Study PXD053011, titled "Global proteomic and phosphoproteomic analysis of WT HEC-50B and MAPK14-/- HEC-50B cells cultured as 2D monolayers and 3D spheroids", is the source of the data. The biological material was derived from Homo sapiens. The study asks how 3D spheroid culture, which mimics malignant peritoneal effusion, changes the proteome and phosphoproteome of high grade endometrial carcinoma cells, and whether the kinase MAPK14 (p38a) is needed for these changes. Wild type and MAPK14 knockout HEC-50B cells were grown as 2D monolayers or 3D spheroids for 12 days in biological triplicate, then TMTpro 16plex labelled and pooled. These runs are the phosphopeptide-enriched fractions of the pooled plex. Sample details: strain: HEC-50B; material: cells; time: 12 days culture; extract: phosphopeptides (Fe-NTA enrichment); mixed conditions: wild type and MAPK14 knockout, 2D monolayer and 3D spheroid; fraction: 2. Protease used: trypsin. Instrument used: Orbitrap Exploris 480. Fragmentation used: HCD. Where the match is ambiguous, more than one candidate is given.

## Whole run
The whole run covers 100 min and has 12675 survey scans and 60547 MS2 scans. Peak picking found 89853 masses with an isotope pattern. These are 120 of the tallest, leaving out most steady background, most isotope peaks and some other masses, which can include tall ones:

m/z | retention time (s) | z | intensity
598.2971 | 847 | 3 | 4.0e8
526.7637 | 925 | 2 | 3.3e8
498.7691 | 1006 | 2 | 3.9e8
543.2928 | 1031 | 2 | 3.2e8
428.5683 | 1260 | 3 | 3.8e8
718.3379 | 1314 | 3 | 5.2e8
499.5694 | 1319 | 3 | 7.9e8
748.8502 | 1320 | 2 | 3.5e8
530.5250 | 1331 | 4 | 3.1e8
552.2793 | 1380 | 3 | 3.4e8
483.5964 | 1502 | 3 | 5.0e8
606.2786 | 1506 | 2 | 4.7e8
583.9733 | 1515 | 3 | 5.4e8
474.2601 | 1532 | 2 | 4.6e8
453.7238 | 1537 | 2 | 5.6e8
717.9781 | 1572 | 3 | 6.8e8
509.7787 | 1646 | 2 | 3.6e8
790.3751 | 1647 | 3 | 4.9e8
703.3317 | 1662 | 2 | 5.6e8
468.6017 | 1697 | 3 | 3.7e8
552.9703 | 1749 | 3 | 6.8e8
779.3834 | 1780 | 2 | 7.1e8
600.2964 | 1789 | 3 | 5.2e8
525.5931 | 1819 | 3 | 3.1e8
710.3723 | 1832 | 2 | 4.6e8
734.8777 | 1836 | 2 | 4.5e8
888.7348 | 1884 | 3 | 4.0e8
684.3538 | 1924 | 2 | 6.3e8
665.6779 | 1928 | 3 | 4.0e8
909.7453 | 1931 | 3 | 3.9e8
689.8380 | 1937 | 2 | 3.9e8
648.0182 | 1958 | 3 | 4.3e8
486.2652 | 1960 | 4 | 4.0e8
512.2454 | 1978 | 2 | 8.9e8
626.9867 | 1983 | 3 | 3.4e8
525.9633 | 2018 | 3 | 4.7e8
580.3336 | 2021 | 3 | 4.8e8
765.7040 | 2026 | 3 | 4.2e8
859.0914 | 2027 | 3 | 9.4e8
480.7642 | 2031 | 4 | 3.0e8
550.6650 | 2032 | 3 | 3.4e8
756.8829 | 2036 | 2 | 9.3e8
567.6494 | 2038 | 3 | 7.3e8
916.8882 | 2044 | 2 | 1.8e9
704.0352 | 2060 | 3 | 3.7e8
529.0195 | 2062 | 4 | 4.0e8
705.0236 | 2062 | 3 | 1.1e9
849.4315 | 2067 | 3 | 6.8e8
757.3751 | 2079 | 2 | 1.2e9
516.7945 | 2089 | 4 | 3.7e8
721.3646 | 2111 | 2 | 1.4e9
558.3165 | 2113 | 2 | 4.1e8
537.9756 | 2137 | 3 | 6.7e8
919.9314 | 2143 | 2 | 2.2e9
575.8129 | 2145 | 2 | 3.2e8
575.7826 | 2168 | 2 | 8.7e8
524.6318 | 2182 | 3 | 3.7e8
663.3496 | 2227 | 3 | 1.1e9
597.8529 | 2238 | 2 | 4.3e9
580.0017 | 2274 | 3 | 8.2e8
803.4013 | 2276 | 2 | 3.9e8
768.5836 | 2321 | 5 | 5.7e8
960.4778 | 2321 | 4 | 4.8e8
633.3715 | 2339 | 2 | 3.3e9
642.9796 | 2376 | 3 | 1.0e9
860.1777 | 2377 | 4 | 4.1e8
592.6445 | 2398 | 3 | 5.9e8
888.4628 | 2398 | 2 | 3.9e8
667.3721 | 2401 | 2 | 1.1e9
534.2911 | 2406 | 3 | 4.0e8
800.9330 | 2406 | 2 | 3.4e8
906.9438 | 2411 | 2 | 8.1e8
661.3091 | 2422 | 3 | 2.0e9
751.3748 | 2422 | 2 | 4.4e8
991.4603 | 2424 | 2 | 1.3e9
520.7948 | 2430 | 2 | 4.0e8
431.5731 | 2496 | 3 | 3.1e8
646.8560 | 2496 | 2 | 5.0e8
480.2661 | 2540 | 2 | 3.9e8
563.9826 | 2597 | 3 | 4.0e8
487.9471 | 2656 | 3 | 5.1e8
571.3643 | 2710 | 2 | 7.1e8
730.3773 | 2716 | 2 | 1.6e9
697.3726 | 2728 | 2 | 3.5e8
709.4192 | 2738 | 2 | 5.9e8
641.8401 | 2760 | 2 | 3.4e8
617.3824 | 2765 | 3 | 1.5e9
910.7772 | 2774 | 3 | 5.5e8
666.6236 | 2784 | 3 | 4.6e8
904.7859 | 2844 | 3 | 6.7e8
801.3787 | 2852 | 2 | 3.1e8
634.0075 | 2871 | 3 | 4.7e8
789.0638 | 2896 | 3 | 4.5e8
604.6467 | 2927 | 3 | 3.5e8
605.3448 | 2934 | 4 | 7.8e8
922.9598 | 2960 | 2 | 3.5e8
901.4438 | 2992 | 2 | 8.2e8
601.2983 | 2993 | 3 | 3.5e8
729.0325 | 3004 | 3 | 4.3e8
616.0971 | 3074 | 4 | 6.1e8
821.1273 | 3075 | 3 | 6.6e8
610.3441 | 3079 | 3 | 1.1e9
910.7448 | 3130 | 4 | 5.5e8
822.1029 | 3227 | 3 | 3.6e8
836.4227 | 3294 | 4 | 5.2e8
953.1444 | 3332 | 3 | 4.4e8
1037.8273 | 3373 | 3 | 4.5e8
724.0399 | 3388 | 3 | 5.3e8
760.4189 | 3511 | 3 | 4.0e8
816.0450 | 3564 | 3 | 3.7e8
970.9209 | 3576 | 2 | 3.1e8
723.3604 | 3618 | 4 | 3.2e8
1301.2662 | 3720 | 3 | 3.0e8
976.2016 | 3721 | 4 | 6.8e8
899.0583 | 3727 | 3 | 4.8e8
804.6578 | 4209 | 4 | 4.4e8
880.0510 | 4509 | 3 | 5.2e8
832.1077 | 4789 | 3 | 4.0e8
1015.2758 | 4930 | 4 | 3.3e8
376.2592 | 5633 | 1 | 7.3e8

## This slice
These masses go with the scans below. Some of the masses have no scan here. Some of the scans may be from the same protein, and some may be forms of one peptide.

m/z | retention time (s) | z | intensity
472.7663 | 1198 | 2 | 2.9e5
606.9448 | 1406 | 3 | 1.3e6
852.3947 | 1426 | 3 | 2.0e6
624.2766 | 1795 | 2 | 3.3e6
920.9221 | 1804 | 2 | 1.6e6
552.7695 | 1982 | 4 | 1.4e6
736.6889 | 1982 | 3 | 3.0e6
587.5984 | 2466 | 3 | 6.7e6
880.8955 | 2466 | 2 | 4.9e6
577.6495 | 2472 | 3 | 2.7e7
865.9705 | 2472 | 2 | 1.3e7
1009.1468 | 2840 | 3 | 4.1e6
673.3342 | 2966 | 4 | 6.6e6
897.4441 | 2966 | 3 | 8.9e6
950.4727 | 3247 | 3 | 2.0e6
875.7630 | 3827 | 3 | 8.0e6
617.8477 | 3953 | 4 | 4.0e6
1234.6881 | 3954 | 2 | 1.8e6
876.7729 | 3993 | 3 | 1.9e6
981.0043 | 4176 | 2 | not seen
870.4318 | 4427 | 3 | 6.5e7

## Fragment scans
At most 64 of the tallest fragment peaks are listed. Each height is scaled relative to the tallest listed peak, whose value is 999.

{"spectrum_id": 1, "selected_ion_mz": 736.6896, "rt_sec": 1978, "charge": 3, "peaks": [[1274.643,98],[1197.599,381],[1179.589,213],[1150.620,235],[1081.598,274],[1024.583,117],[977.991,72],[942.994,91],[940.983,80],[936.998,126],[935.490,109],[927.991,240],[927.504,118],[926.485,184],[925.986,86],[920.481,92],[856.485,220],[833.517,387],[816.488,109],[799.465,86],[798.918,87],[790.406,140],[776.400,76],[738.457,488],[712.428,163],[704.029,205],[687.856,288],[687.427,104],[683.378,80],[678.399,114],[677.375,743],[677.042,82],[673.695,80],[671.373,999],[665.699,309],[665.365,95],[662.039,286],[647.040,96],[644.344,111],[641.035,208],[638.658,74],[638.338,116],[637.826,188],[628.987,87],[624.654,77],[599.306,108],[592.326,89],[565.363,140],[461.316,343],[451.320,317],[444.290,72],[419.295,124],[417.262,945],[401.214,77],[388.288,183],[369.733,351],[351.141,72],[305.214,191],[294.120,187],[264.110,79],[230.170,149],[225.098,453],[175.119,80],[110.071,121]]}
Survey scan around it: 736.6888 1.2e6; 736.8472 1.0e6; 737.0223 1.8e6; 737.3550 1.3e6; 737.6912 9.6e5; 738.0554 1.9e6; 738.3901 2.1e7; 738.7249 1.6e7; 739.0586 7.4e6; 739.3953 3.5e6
Annotated peaks: 451.320 is y1 +K[TMTpro]; 833.517 is y4 +PER; 417.262 is y4^2+; 461.316 is b1 +[TMTpro]-R; 816.488 is y4-NH3; 1274.643 is y8-H3PO4; 637.826 is y8-H3PO4^2+; 738.457 is b4-H3PO4; 369.733 is b4-H3PO4^2+; 704.029 is prec-H3PO4^3+; 305.214 is whole tag
Best candidate: [TMTpro]-RPPT[Phospho]PC[Carbamidomethyl]S[Phospho]DPERK[TMTpro]
Confidence: 0.90

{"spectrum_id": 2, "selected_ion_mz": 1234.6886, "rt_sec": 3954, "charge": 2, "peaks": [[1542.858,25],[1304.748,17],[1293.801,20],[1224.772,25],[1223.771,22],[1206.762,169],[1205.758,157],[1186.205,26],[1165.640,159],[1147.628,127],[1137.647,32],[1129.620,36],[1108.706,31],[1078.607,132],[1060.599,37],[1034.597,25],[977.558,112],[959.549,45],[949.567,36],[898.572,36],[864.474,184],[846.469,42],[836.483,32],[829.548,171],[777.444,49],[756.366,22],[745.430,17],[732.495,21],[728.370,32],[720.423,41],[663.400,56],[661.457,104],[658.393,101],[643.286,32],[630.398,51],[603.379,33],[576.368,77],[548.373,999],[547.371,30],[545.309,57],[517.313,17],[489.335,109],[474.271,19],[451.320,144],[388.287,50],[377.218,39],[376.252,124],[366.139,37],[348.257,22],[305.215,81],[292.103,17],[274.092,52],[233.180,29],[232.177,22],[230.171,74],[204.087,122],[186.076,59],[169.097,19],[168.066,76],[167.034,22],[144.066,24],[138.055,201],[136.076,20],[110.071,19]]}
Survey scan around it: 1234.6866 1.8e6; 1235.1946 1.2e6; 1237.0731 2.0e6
Annotated peaks: 451.320 is y1 +K[TMTpro]; 548.373 is y2 +P; 661.457 is y3 +L; 732.495 is y4 +A; 829.548 is y5 +P; 846.469 is y13^2+; 376.252 is b1 +[TMTpro]-A; 489.335 is b2 +L; 576.368 is b3 +S; 663.400 is b4 +S; 720.423 is b5 +G; 777.444 is b6 +G; 864.474 is b7 +S; 977.558 is b8 +I; 1078.607 is b9 +T; 1165.640 is b10 +S; 898.572 is y6-H3PO4; 1108.706 is y8-H3PO4; 1205.758 is y9-H3PO4; 603.379 is y9-H3PO4^2+; 959.549 is b8-H2O; 1060.599 is b9-H2O; 1147.628 is b10-H2O; 348.257 is a1; 836.483 is a7; 949.567 is a8; 1137.647 is a10; 169.097 is int(PA); 643.286 is int(PPLS[Phospho]PA); 305.215 is whole tag; 1206.762 is y9-H3PO4 isotope
Best candidate: [TMTpro]-ALSSGGSITSPPLS[Phospho]PALPK[TMTpro]
Confidence: 0.99

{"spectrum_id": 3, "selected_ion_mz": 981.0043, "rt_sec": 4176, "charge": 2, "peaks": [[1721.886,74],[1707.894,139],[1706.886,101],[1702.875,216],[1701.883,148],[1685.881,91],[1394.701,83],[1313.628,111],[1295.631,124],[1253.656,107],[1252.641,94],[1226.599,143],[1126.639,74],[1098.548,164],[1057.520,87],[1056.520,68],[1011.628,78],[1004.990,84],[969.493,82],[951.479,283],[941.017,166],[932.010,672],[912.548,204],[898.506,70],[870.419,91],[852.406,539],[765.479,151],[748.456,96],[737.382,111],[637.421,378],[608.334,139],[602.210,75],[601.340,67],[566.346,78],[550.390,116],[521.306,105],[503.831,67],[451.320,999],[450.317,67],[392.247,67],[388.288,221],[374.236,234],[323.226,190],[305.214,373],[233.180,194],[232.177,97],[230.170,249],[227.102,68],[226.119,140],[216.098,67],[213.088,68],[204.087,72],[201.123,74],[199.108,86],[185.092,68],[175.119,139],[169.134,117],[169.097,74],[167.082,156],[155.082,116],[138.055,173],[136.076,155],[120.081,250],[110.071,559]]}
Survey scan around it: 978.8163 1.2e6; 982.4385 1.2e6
Annotated peaks: 451.320 is y1 +K[TMTpro]; 550.390 is y2 +V; 637.421 is y3 +S; 765.479 is y4 +Q; 912.548 is y5 +F; 1126.639 is y7 +DV; 392.247 is b1 +[TMTpro]-S; 748.456 is y4-NH3; 521.306 is b2-H2O; 608.334 is b3-H3PO4; 737.382 is b4-H3PO4; 852.406 is b5-H3PO4; 951.479 is b6-H3PO4; 1098.548 is b7-H3PO4; 1226.599 is b8-H3PO4; 1313.628 is b9-H3PO4; 932.010 is prec-H3PO4^2+; 216.098 is int(QS); 120.081 is immonium F; 305.214 is whole tag
Best candidate: [TMTpro]-SFS[Phospho]EDVFQSVK[TMTpro]
Confidence: 0.70
Runners-up: [TMTpro]-S[Phospho]FSEDVFQSVK[TMTpro] (confidence 0.25)
Too few site-determining ions to place the modification firmly.

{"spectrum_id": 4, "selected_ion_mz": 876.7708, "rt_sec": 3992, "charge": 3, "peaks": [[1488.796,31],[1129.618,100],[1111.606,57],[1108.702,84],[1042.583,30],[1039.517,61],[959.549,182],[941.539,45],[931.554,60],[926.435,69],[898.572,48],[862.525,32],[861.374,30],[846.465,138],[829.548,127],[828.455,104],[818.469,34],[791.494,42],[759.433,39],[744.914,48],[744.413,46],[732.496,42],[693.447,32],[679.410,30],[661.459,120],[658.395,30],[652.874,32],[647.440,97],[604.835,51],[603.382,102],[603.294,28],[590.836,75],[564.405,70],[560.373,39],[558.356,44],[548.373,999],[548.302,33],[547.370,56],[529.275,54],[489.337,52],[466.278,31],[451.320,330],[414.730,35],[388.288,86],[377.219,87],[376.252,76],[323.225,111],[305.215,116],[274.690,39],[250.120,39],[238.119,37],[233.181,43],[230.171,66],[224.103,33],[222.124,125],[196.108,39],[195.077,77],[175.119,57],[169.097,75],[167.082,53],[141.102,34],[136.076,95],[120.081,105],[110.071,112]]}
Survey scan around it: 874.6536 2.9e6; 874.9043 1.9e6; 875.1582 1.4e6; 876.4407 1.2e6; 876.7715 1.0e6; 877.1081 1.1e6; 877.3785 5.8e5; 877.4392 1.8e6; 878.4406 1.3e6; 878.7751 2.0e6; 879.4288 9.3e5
Compared with scan 2, this peptide measures about 159.93 Da heavier. The peaks in common include that scan's b1, b2, y1, y2, y3, y4 and y5.
Annotated peaks: 451.320 is y1 +K[TMTpro]; 548.373 is y2 +P; 274.690 is y2^2+; 661.459 is y3 +L; 732.496 is y4 +A; 829.548 is y5 +P; 376.252 is b1 +[TMTpro]-A; 489.337 is b2 +L; 898.572 is y6-H3PO4; 1108.702 is y8-H3PO4; 603.382 is y9-H3PO4^2+; 558.356 is b3-H3PO4; 759.433 is b6-H3PO4; 846.465 is b7-H3PO4; 926.435 is b7-H2O; 959.549 is b8-H3PO4; 1039.517 is b8-H2O; 141.102 is int(PA-CO); 169.097 is int(PA); 305.215 is whole tag
Best candidate: [TMTpro]-ALS[Phospho]SGGSITS[Phospho]PPLS[Phospho]PALPK[TMTpro]
Confidence: 0.75
Runners-up: [TMTpro]-ALSS[Phospho]GGSITS[Phospho]PPLS[Phospho]PALPK[TMTpro] (confidence 0.20)
Too few site-determining ions to place the modification firmly.

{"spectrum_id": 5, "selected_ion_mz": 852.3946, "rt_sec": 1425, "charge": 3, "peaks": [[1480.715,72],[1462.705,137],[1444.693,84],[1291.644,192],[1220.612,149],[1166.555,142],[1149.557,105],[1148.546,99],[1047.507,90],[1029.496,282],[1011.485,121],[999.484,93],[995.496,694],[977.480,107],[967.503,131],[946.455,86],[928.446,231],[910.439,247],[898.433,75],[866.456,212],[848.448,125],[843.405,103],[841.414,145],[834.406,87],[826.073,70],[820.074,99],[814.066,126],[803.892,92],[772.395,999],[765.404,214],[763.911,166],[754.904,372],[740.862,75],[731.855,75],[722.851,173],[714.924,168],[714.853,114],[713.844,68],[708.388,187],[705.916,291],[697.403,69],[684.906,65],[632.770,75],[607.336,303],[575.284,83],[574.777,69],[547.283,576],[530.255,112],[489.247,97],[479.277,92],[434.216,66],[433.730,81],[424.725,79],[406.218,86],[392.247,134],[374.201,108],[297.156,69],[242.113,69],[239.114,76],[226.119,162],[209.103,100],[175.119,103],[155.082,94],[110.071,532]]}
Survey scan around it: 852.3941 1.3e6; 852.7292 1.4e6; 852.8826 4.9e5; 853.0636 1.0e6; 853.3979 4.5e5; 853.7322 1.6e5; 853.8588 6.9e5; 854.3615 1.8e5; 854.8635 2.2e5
Annotated peaks: 175.119 is y1 +R; 547.283 is y5; 772.395 is y7 +PQ; 632.770 is y11^2+; 392.247 is b1 +[TMTpro]-S; 479.277 is b2 +S; 607.336 is b3 +Q; 708.388 is b4 +T; 765.404 is b5 +G; 866.456 is b6 +T; 995.496 is b7 +E; 1220.612 is b10 +PGA; 1291.644 is b11 +A; 714.853 is b12^2+ +H; 530.255 is y5-NH3; 841.414 is y8-H3PO4; 928.446 is y9-H3PO4; 1029.496 is y10-H3PO4; 1166.555 is y11-H3PO4; 1462.705 is y15-H3PO4; 731.855 is y15-H3PO4^2+; 848.448 is b6-H2O; 977.480 is b7-H2O; 843.405 is b15-H3PO4^2+; 967.503 is a7; 155.082 is int(PG); 209.103 is int(AH); 226.119 is int(PQ); 239.114 is int(HT); 297.156 is int(PGAA); 434.216 is int(PGAAH); 110.071 is immonium H
Best candidate: [TMTpro]-SSQTGTEPGAAHTSS[Phospho]PQPSTSR
Confidence: 0.95

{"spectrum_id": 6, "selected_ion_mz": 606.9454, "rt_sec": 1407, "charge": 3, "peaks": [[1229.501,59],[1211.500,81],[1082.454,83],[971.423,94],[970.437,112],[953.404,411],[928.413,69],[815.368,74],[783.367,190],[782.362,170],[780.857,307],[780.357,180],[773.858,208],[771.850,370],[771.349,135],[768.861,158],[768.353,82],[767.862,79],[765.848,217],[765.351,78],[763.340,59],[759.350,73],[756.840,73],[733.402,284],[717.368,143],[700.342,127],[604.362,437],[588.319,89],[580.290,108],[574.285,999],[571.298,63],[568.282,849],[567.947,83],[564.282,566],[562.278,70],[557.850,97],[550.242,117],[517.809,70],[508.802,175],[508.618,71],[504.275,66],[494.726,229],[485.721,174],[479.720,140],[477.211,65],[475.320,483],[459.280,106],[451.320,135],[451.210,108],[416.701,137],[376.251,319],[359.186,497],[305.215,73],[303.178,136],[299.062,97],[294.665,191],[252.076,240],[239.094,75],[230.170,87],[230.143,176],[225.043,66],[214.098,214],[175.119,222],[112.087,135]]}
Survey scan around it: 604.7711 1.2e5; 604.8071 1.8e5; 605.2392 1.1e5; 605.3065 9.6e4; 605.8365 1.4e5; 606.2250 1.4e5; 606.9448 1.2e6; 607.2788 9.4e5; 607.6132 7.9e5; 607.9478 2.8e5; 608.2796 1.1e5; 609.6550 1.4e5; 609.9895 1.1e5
Annotated peaks: 175.119 is y1 +R; 303.178 is y2 +Q; 459.280 is y3 +R; 230.143 is y3^2+; 588.319 is y4 +E; 294.665 is y4^2+; 717.368 is y5 +E; 359.186 is y5^2+; 416.701 is y6^2+ +D; 376.251 is b1 +[TMTpro]-A; 475.320 is b2 +V; 604.362 is b3 +E; 733.402 is b4 +E; 571.298 is y4-NH3; 700.342 is y5-NH3; 815.368 is y6-NH3; 451.210 is y7-H3PO4^2+; 494.726 is y8-H3PO4^2+; 574.285 is prec-H3PO4^3+; 112.087 is immonium R-NH3; 305.215 is whole tag
Best candidate: [TMTpro]-AVEESS[Phospho]DEERQR
Confidence: 0.90
Runners-up: [TMTpro]-AVEES[Phospho]SDEERQR (confidence 0.10)
Too few site-determining ions to place the modification firmly.

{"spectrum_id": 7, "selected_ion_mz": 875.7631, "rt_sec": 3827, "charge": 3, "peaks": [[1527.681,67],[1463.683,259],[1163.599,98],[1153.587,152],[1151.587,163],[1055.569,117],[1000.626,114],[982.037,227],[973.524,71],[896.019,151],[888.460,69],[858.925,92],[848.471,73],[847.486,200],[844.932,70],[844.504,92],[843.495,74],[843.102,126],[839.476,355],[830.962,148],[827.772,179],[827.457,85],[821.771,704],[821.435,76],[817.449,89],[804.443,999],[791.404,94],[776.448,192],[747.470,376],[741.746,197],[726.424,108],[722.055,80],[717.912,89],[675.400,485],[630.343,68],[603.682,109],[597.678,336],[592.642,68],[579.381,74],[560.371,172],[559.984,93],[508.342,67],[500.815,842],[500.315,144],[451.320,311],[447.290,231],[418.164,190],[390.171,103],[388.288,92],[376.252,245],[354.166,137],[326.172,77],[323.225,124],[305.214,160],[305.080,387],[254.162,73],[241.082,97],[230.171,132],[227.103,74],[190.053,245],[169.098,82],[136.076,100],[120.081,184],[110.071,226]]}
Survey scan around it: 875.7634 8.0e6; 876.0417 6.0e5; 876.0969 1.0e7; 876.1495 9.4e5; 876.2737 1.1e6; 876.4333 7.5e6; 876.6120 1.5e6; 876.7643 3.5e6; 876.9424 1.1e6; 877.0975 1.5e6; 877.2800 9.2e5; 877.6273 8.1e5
Annotated peaks: 451.320 is y1 +K[TMTpro]; 508.342 is y2 +G; 579.381 is y3 +A; 747.470 is y5 +PA; 1000.626 is y7 +PR; 500.815 is y7^2+; 888.460 is y13^2+; 190.053 is b1 +[Acetyl]-M[Oxidation]; 305.080 is b2 +D; 418.164 is b3 +L; 726.424 is y11-H3PO4^2+; 839.476 is y13-H3PO4^2+; 896.019 is y14-H3PO4^2+; 982.037 is y16-H3PO4^2+; 1055.569 is y17-H3PO4^2+; 241.082 is b2-CH4SO; 354.166 is b3-CH4SO; 1527.681 is b13-H3PO4; 390.171 is a3; 843.102 is prec-H3PO4^3+; 326.172 is int(DLP); 120.081 is immonium F; 305.214 is whole tag
Best candidate: [Acetyl]-M[Oxidation]DLFGDLPEPERS[Phospho]PRPAAGK[TMTpro]
Confidence: 0.99

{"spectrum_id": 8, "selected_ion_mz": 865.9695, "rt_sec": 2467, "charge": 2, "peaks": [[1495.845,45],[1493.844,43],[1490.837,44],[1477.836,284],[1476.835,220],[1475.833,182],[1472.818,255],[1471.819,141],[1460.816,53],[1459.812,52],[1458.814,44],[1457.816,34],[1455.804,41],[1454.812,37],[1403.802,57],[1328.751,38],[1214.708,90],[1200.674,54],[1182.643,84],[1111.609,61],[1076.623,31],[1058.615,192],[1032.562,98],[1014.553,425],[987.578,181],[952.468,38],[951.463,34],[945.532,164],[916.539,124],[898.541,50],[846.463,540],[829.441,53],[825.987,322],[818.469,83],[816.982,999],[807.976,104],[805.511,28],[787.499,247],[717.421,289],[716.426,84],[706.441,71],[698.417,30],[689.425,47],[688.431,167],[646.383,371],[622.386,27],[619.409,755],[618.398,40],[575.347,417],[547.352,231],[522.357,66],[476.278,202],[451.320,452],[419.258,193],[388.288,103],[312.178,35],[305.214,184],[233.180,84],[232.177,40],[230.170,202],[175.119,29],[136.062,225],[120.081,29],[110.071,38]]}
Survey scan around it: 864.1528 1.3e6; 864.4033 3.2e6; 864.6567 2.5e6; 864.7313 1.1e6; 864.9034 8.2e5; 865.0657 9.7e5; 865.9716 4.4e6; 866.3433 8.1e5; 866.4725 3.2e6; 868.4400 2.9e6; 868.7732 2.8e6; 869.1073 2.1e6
Annotated peaks: 451.320 is y1 +K[TMTpro]; 522.357 is y2 +A; 619.409 is y3 +P; 419.258 is b1 +[TMTpro]-N; 476.278 is b2 +G; 575.347 is b3 +V; 646.383 is b4 +A; 717.421 is b5 +A; 846.463 is b6 +E; 945.532 is b7 +V; 688.431 is y4-H3PO4; 787.499 is y5-H3PO4; 916.539 is y6-H3PO4; 987.578 is y7-H3PO4; 1058.615 is y8-H3PO4; 1214.708 is y10-H3PO4; 829.441 is b6-NH3; 1014.553 is b8-H3PO4; 1111.609 is b9-H3PO4; 1182.643 is b10-H3PO4; 547.352 is a3; 689.425 is a5; 818.469 is a6; 816.982 is prec-H3PO4^2+; 305.214 is whole tag
Best candidate: [TMTpro]-NGVAAEVS[Phospho]PAK[TMTpro]
Confidence: 0.99

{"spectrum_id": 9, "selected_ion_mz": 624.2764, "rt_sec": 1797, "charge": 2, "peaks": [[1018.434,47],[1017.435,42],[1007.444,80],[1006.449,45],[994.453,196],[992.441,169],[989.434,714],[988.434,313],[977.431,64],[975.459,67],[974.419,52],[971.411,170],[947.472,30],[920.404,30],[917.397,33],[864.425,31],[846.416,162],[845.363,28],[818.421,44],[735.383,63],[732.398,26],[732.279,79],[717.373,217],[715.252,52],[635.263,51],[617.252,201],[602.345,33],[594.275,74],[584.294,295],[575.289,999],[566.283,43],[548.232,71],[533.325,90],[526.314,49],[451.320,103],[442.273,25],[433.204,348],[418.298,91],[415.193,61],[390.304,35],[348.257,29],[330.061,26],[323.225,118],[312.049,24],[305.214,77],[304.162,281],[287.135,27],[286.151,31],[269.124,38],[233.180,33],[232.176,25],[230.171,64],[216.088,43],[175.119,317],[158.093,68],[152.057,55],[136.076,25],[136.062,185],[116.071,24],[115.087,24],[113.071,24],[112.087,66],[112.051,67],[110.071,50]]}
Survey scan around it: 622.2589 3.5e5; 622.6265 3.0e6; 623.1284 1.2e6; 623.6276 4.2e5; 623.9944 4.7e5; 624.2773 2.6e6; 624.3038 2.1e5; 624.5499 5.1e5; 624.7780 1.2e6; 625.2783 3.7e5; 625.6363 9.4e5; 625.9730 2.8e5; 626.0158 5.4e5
Annotated peaks: 175.119 is y1 +R; 304.162 is y2 +E; 433.204 is y3 +E; 548.232 is y4 +D; 418.298 is b1 +[TMTpro]-L; 533.325 is b2 +D; 158.093 is y1-NH3; 286.151 is y2-H2O; 287.135 is y2-NH3; 415.193 is y3-H2O; 617.252 is y5-H3PO4; 732.279 is y6-H3PO4; 602.345 is b3-H3PO4; 717.373 is b4-H3PO4; 846.416 is b5-H3PO4; 975.459 is b6-H3PO4; 390.304 is a1; 575.289 is prec-H3PO4^2+; 112.087 is immonium R-NH3; 305.214 is whole tag
Best candidate: [TMTpro]-LDS[Phospho]DEER
Confidence: 0.99

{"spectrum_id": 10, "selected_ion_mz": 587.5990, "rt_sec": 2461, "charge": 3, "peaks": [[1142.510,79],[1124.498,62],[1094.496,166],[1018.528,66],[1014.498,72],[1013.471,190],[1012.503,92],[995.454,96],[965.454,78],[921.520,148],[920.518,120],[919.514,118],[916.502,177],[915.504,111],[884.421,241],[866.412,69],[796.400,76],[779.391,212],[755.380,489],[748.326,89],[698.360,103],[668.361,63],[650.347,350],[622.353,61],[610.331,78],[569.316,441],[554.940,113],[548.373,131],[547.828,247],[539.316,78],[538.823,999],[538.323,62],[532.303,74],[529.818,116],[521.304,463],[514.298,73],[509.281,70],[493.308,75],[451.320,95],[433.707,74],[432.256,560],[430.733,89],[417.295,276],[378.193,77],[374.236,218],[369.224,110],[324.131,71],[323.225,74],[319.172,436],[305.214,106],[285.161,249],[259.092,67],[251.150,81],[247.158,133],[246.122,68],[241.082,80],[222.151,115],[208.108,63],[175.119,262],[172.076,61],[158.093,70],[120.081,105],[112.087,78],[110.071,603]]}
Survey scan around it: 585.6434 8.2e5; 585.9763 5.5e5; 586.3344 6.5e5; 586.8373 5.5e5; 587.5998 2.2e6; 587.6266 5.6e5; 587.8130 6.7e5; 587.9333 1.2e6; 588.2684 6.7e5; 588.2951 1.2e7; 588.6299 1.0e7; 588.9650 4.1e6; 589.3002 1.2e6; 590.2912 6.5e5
Annotated peaks: 175.119 is y1 +R; 319.172 is y3 +GS; 432.256 is y4 +L; 569.316 is y5 +H; 285.161 is y5^2+; 698.360 is y6 +E; 755.380 is y7 +G; 378.193 is y7^2+; 884.421 is y8 +E; 1013.471 is y9 +E; 1142.510 is y10 +E; 748.326 is b3 +[TMTpro]-S[Phospho]FE; 158.093 is y1-NH3; 866.412 is y8-H2O; 433.707 is y8-H2O^2+; 995.454 is y9-H2O; 1124.498 is y10-H2O; 521.304 is b2-H3PO4; 650.347 is b3-H3PO4; 779.391 is b4-H3PO4; 965.454 is b6-H3PO4; 1094.496 is b7-H3PO4; 554.940 is prec-H3PO4^3+; 241.082 is int(EE-H2O); 251.150 is int(HL); 259.092 is int(EE); 324.131 is int(GEH); 110.071 is immonium H; 112.087 is immonium R-NH3; 120.081 is immonium F; 305.214 is whole tag
Best candidate: [TMTpro]-S[Phospho]FEEEGEHLGSR
Confidence: 0.99

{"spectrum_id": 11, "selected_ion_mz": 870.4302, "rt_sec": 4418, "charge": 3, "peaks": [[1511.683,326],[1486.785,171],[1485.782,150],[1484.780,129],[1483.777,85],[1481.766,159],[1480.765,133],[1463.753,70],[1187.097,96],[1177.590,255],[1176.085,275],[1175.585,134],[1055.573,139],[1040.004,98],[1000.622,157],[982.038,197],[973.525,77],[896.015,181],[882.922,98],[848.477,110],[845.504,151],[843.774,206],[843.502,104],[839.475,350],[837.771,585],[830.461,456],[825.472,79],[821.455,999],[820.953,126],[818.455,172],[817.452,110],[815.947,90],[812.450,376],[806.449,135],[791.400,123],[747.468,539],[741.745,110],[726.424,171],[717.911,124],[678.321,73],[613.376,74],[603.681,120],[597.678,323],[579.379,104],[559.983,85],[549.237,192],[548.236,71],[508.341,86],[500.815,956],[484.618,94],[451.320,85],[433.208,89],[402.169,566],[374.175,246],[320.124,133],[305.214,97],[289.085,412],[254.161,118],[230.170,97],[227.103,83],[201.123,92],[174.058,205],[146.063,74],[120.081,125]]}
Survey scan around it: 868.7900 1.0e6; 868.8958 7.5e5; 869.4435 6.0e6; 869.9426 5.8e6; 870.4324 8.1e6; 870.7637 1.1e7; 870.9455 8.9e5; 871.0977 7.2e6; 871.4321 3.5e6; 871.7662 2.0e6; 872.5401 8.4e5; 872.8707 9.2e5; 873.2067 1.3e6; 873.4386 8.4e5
Relative to scan 7, this peptide measures about 16.00 Da lighter. Shared peaks include scan 7's y1, y2, y3, y5, y7 and y7^2+. Moved by the same mass: that scan's b1 to 174.058, b2 to 289.085, b3 to 402.169.
Annotated peaks: 451.320 is y1 +K[TMTpro]; 508.341 is y2 +G; 579.379 is y3 +A; 747.468 is y5 +PA; 1000.622 is y7 +PR; 500.815 is y7^2+; 174.058 is b1 +[Acetyl]-M; 289.085 is b2 +D; 402.169 is b3 +L; 549.237 is b4 +F; 613.376 is y9-H3PO4^2+; 726.424 is y11-H3PO4^2+; 839.475 is y13-H3PO4^2+; 896.015 is y14-H3PO4^2+; 982.038 is y16-H3PO4^2+; 1055.573 is y17-H3PO4^2+; 1511.683 is b13-H3PO4; 882.922 is b15-H3PO4^2+; 146.063 is a1; 374.175 is a3; 837.771 is prec-H3PO4^3+; 227.103 is int(PE); 254.161 is int(PR); 320.124 is int(FGD); 433.208 is int(DLFG); 120.081 is immonium F; 305.214 is whole tag
Best candidate: [Acetyl]-MDLFGDLPEPERS[Phospho]PRPAAGK[TMTpro]
Confidence: 0.99

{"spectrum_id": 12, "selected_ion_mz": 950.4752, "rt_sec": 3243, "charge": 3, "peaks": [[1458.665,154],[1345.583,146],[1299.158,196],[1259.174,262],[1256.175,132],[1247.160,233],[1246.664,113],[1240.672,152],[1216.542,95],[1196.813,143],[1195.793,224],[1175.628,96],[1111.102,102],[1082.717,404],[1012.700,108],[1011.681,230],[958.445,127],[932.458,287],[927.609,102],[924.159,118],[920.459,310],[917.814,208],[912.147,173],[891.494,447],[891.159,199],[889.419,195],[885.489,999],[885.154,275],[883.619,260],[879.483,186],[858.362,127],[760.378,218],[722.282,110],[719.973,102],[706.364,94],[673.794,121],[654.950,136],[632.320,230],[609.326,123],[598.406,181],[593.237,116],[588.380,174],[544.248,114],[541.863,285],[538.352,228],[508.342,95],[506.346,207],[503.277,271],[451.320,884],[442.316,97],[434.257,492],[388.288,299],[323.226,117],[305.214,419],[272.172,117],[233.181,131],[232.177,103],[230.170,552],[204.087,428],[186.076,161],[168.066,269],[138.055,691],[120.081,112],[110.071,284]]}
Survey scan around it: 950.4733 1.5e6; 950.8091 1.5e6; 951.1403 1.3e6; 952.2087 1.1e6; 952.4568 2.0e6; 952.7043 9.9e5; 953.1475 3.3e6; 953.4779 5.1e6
Annotated peaks: 451.320 is y1 +K[TMTpro]; 883.619 is y2 +K[TMTpro]; 442.316 is y2^2+; 1011.681 is y3 +Q; 506.346 is y3^2+; 1082.717 is y4 +A; 541.863 is y4^2+; 1195.793 is y5 +L; 598.406 is y5^2+; 654.950 is y6^2+ +I; 434.257 is b1 +[TMTpro]-E; 858.362 is b4 +S[Phospho]EQ; 503.277 is b2-H3PO4; 632.320 is b3-H3PO4; 760.378 is b4-H3PO4; 889.419 is b5-H3PO4; 917.814 is prec-H3PO4^3+; 305.214 is whole tag
Best candidate: [TMTpro]-ES[Phospho]EQES[Phospho]EEEILAQK[TMTpro]K[TMTpro]
Confidence: 0.99

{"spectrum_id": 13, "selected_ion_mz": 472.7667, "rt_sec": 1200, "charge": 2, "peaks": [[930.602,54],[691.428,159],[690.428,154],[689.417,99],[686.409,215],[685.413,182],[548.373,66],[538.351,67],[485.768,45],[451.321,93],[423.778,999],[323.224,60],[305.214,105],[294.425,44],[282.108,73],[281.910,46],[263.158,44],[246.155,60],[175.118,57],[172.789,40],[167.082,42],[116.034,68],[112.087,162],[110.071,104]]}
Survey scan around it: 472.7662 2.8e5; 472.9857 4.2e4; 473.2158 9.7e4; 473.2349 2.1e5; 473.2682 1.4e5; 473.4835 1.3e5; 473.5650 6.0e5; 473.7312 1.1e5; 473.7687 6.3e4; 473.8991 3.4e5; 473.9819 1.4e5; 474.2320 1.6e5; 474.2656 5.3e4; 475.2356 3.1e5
Annotated peaks: none
Best candidate: no confident match

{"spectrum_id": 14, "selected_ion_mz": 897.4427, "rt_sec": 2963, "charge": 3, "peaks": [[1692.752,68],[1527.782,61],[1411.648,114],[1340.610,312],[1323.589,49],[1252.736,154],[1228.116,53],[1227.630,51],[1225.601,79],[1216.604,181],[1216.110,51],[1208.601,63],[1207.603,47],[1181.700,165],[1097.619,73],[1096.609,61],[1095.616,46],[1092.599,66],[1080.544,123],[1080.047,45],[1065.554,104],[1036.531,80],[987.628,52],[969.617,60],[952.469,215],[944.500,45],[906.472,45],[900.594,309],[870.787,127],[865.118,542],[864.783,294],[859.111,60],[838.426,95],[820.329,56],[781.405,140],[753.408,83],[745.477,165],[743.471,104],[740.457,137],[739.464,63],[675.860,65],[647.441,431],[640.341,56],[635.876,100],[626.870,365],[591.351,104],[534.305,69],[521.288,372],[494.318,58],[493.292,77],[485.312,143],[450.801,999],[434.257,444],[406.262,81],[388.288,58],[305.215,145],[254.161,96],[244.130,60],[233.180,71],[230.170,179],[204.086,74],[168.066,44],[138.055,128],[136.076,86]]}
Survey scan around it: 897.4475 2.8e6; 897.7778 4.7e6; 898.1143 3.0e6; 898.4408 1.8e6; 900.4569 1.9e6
Annotated peaks: 647.441 is y3 +PVK[TMTpro]; 900.594 is y5 +PR; 450.801 is y5^2+; 534.305 is y6^2+ +S[Phospho]; 640.341 is y8^2+ +PD; 675.860 is y9^2+ +A; 434.257 is b1 +[TMTpro]-E; 521.288 is b2 +S; 781.405 is b4 +PY; 838.426 is b5 +G; 952.469 is b6 +N; 1065.554 is b7 +L; 1340.610 is b9 +C[Carbamidomethyl]D; 1411.648 is b10 +A; 969.617 is y6-H3PO4; 485.312 is y6-H3PO4^2+; 1181.700 is y8-H3PO4; 591.351 is y8-H3PO4^2+; 1252.736 is y9-H3PO4; 626.870 is y9-H3PO4^2+; 1527.782 is y11-H3PO4; 906.472 is y14-H3PO4^2+; 1036.531 is y16-H3PO4^2+; 1080.047 is y17-H3PO4^2+; 1323.589 is b9-NH3; 1692.752 is b13-H3PO4; 406.262 is a1; 493.292 is a2; 753.408 is a4; 864.783 is prec-H3PO4^3+; 254.161 is int(PR); 136.076 is immonium Y; 305.215 is whole tag; 865.118 is prec-H3PO4^3+ isotope
Best candidate: [TMTpro]-ESPYGNLC[Carbamidomethyl]DAPDS[Phospho]PRPVK[TMTpro]
Confidence: 0.99

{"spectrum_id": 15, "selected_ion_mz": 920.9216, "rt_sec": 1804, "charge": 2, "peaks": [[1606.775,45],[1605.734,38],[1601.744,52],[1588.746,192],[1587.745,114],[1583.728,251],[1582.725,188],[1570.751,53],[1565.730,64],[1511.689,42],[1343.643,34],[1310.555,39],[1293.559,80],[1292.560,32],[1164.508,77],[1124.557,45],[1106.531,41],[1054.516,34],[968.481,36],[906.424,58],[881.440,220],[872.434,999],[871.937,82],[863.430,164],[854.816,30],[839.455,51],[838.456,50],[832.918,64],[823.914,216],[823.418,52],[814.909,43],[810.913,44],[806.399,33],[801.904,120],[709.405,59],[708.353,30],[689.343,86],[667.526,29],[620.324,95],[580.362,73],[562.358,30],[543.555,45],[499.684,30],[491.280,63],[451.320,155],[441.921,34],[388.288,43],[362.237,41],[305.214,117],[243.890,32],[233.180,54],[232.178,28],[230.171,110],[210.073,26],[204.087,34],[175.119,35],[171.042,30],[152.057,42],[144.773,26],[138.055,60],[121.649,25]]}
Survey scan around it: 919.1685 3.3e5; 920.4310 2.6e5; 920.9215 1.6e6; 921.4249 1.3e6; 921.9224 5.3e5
Annotated peaks: 451.320 is y1 +K[TMTpro]; 580.362 is y2 +E; 709.405 is y3 +E; 838.456 is y4 +E; 1054.516 is y6 +SE; 362.237 is b1 +[TMTpro]-G; 491.280 is b2 +E; 620.324 is b3 +E; 562.358 is y2-H2O; 689.343 is b4-H3PO4; 1292.560 is b9-H3PO4; 871.937 is prec-H3PO4^2+; 305.214 is whole tag; 839.455 is y4 isotope
Best candidate: [TMTpro]-GEES[Phospho]SEEEEK[TMTpro]
Confidence: 0.95

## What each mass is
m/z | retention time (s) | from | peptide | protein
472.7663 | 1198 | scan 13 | unknown | -
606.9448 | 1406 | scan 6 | [TMTpro]-AVEESS[Phospho]DEERQR (site uncertain) | HIRIP3
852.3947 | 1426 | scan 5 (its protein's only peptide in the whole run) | [TMTpro]-SSQTGTEPGAAHTSS[Phospho]PQPSTSR | AMBRA1 (rests on one peptide)
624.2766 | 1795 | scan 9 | [TMTpro]-LDS[Phospho]DEER | HIRIP3 (or a close relative)
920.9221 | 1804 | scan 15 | [TMTpro]-GEES[Phospho]SEEEEK[TMTpro] | HIRIP3
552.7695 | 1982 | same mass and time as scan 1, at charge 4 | [TMTpro]-RPPT[Phospho]PC[Carbamidomethyl]S[Phospho]DPERK[TMTpro] | HIRIP3
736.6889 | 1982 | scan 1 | [TMTpro]-RPPT[Phospho]PC[Carbamidomethyl]S[Phospho]DPERK[TMTpro] | HIRIP3
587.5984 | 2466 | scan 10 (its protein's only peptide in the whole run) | [TMTpro]-S[Phospho]FEEEGEHLGSR | OSBPL1A (rests on one peptide)
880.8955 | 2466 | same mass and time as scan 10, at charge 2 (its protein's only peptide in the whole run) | [TMTpro]-S[Phospho]FEEEGEHLGSR | OSBPL1A (rests on one peptide)
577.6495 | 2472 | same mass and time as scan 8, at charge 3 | [TMTpro]-NGVAAEVS[Phospho]PAK[TMTpro] | HIRIP3
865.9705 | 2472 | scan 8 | [TMTpro]-NGVAAEVS[Phospho]PAK[TMTpro] | HIRIP3
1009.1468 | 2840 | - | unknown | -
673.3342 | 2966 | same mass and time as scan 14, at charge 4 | [TMTpro]-ESPYGNLC[Carbamidomethyl]DAPDS[Phospho]PRPVK[TMTpro] | AKAP11
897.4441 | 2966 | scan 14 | [TMTpro]-ESPYGNLC[Carbamidomethyl]DAPDS[Phospho]PRPVK[TMTpro] | AKAP11
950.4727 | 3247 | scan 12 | [TMTpro]-ES[Phospho]EQES[Phospho]EEEILAQK[TMTpro]K[TMTpro] | HIRIP3
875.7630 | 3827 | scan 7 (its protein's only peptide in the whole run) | [Acetyl]-M[Oxidation]DLFGDLPEPERS[Phospho]PRPAAGK[TMTpro] | ILKAP (rests on one peptide)
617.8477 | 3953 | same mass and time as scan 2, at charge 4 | [TMTpro]-ALSSGGSITSPPLS[Phospho]PALPK[TMTpro] | GIGYF2
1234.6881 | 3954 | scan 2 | [TMTpro]-ALSSGGSITSPPLS[Phospho]PALPK[TMTpro] | GIGYF2
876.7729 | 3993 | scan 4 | [TMTpro]-ALS[Phospho]SGGSITS[Phospho]PPLS[Phospho]PALPK[TMTpro] (site uncertain) | GIGYF2
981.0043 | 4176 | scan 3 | [TMTpro]-SFS[Phospho]EDVFQSVK[TMTpro] (site uncertain) | AKAP11
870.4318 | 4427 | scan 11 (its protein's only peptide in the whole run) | [Acetyl]-MDLFGDLPEPERS[Phospho]PRPAAGK[TMTpro] | ILKAP (rests on one peptide)

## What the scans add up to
- Scans 1, 6, 8, 9, 12 and 15: 6 peptides of HIRA-interacting protein 3 (HIRIP3, Q9BW71). These scans cover residues 81-92, 118-128, 138-149, 156-165, 222-236 and 528-534 of its 556 residues. 1 of the peptides could also come from a close relative.
- Scans 3 and 14: 2 peptides of A-kinase anchor protein 11 (AKAP11, Q9UKA4). These scans cover residues 18-28 and 421-438 of its 1901 residues.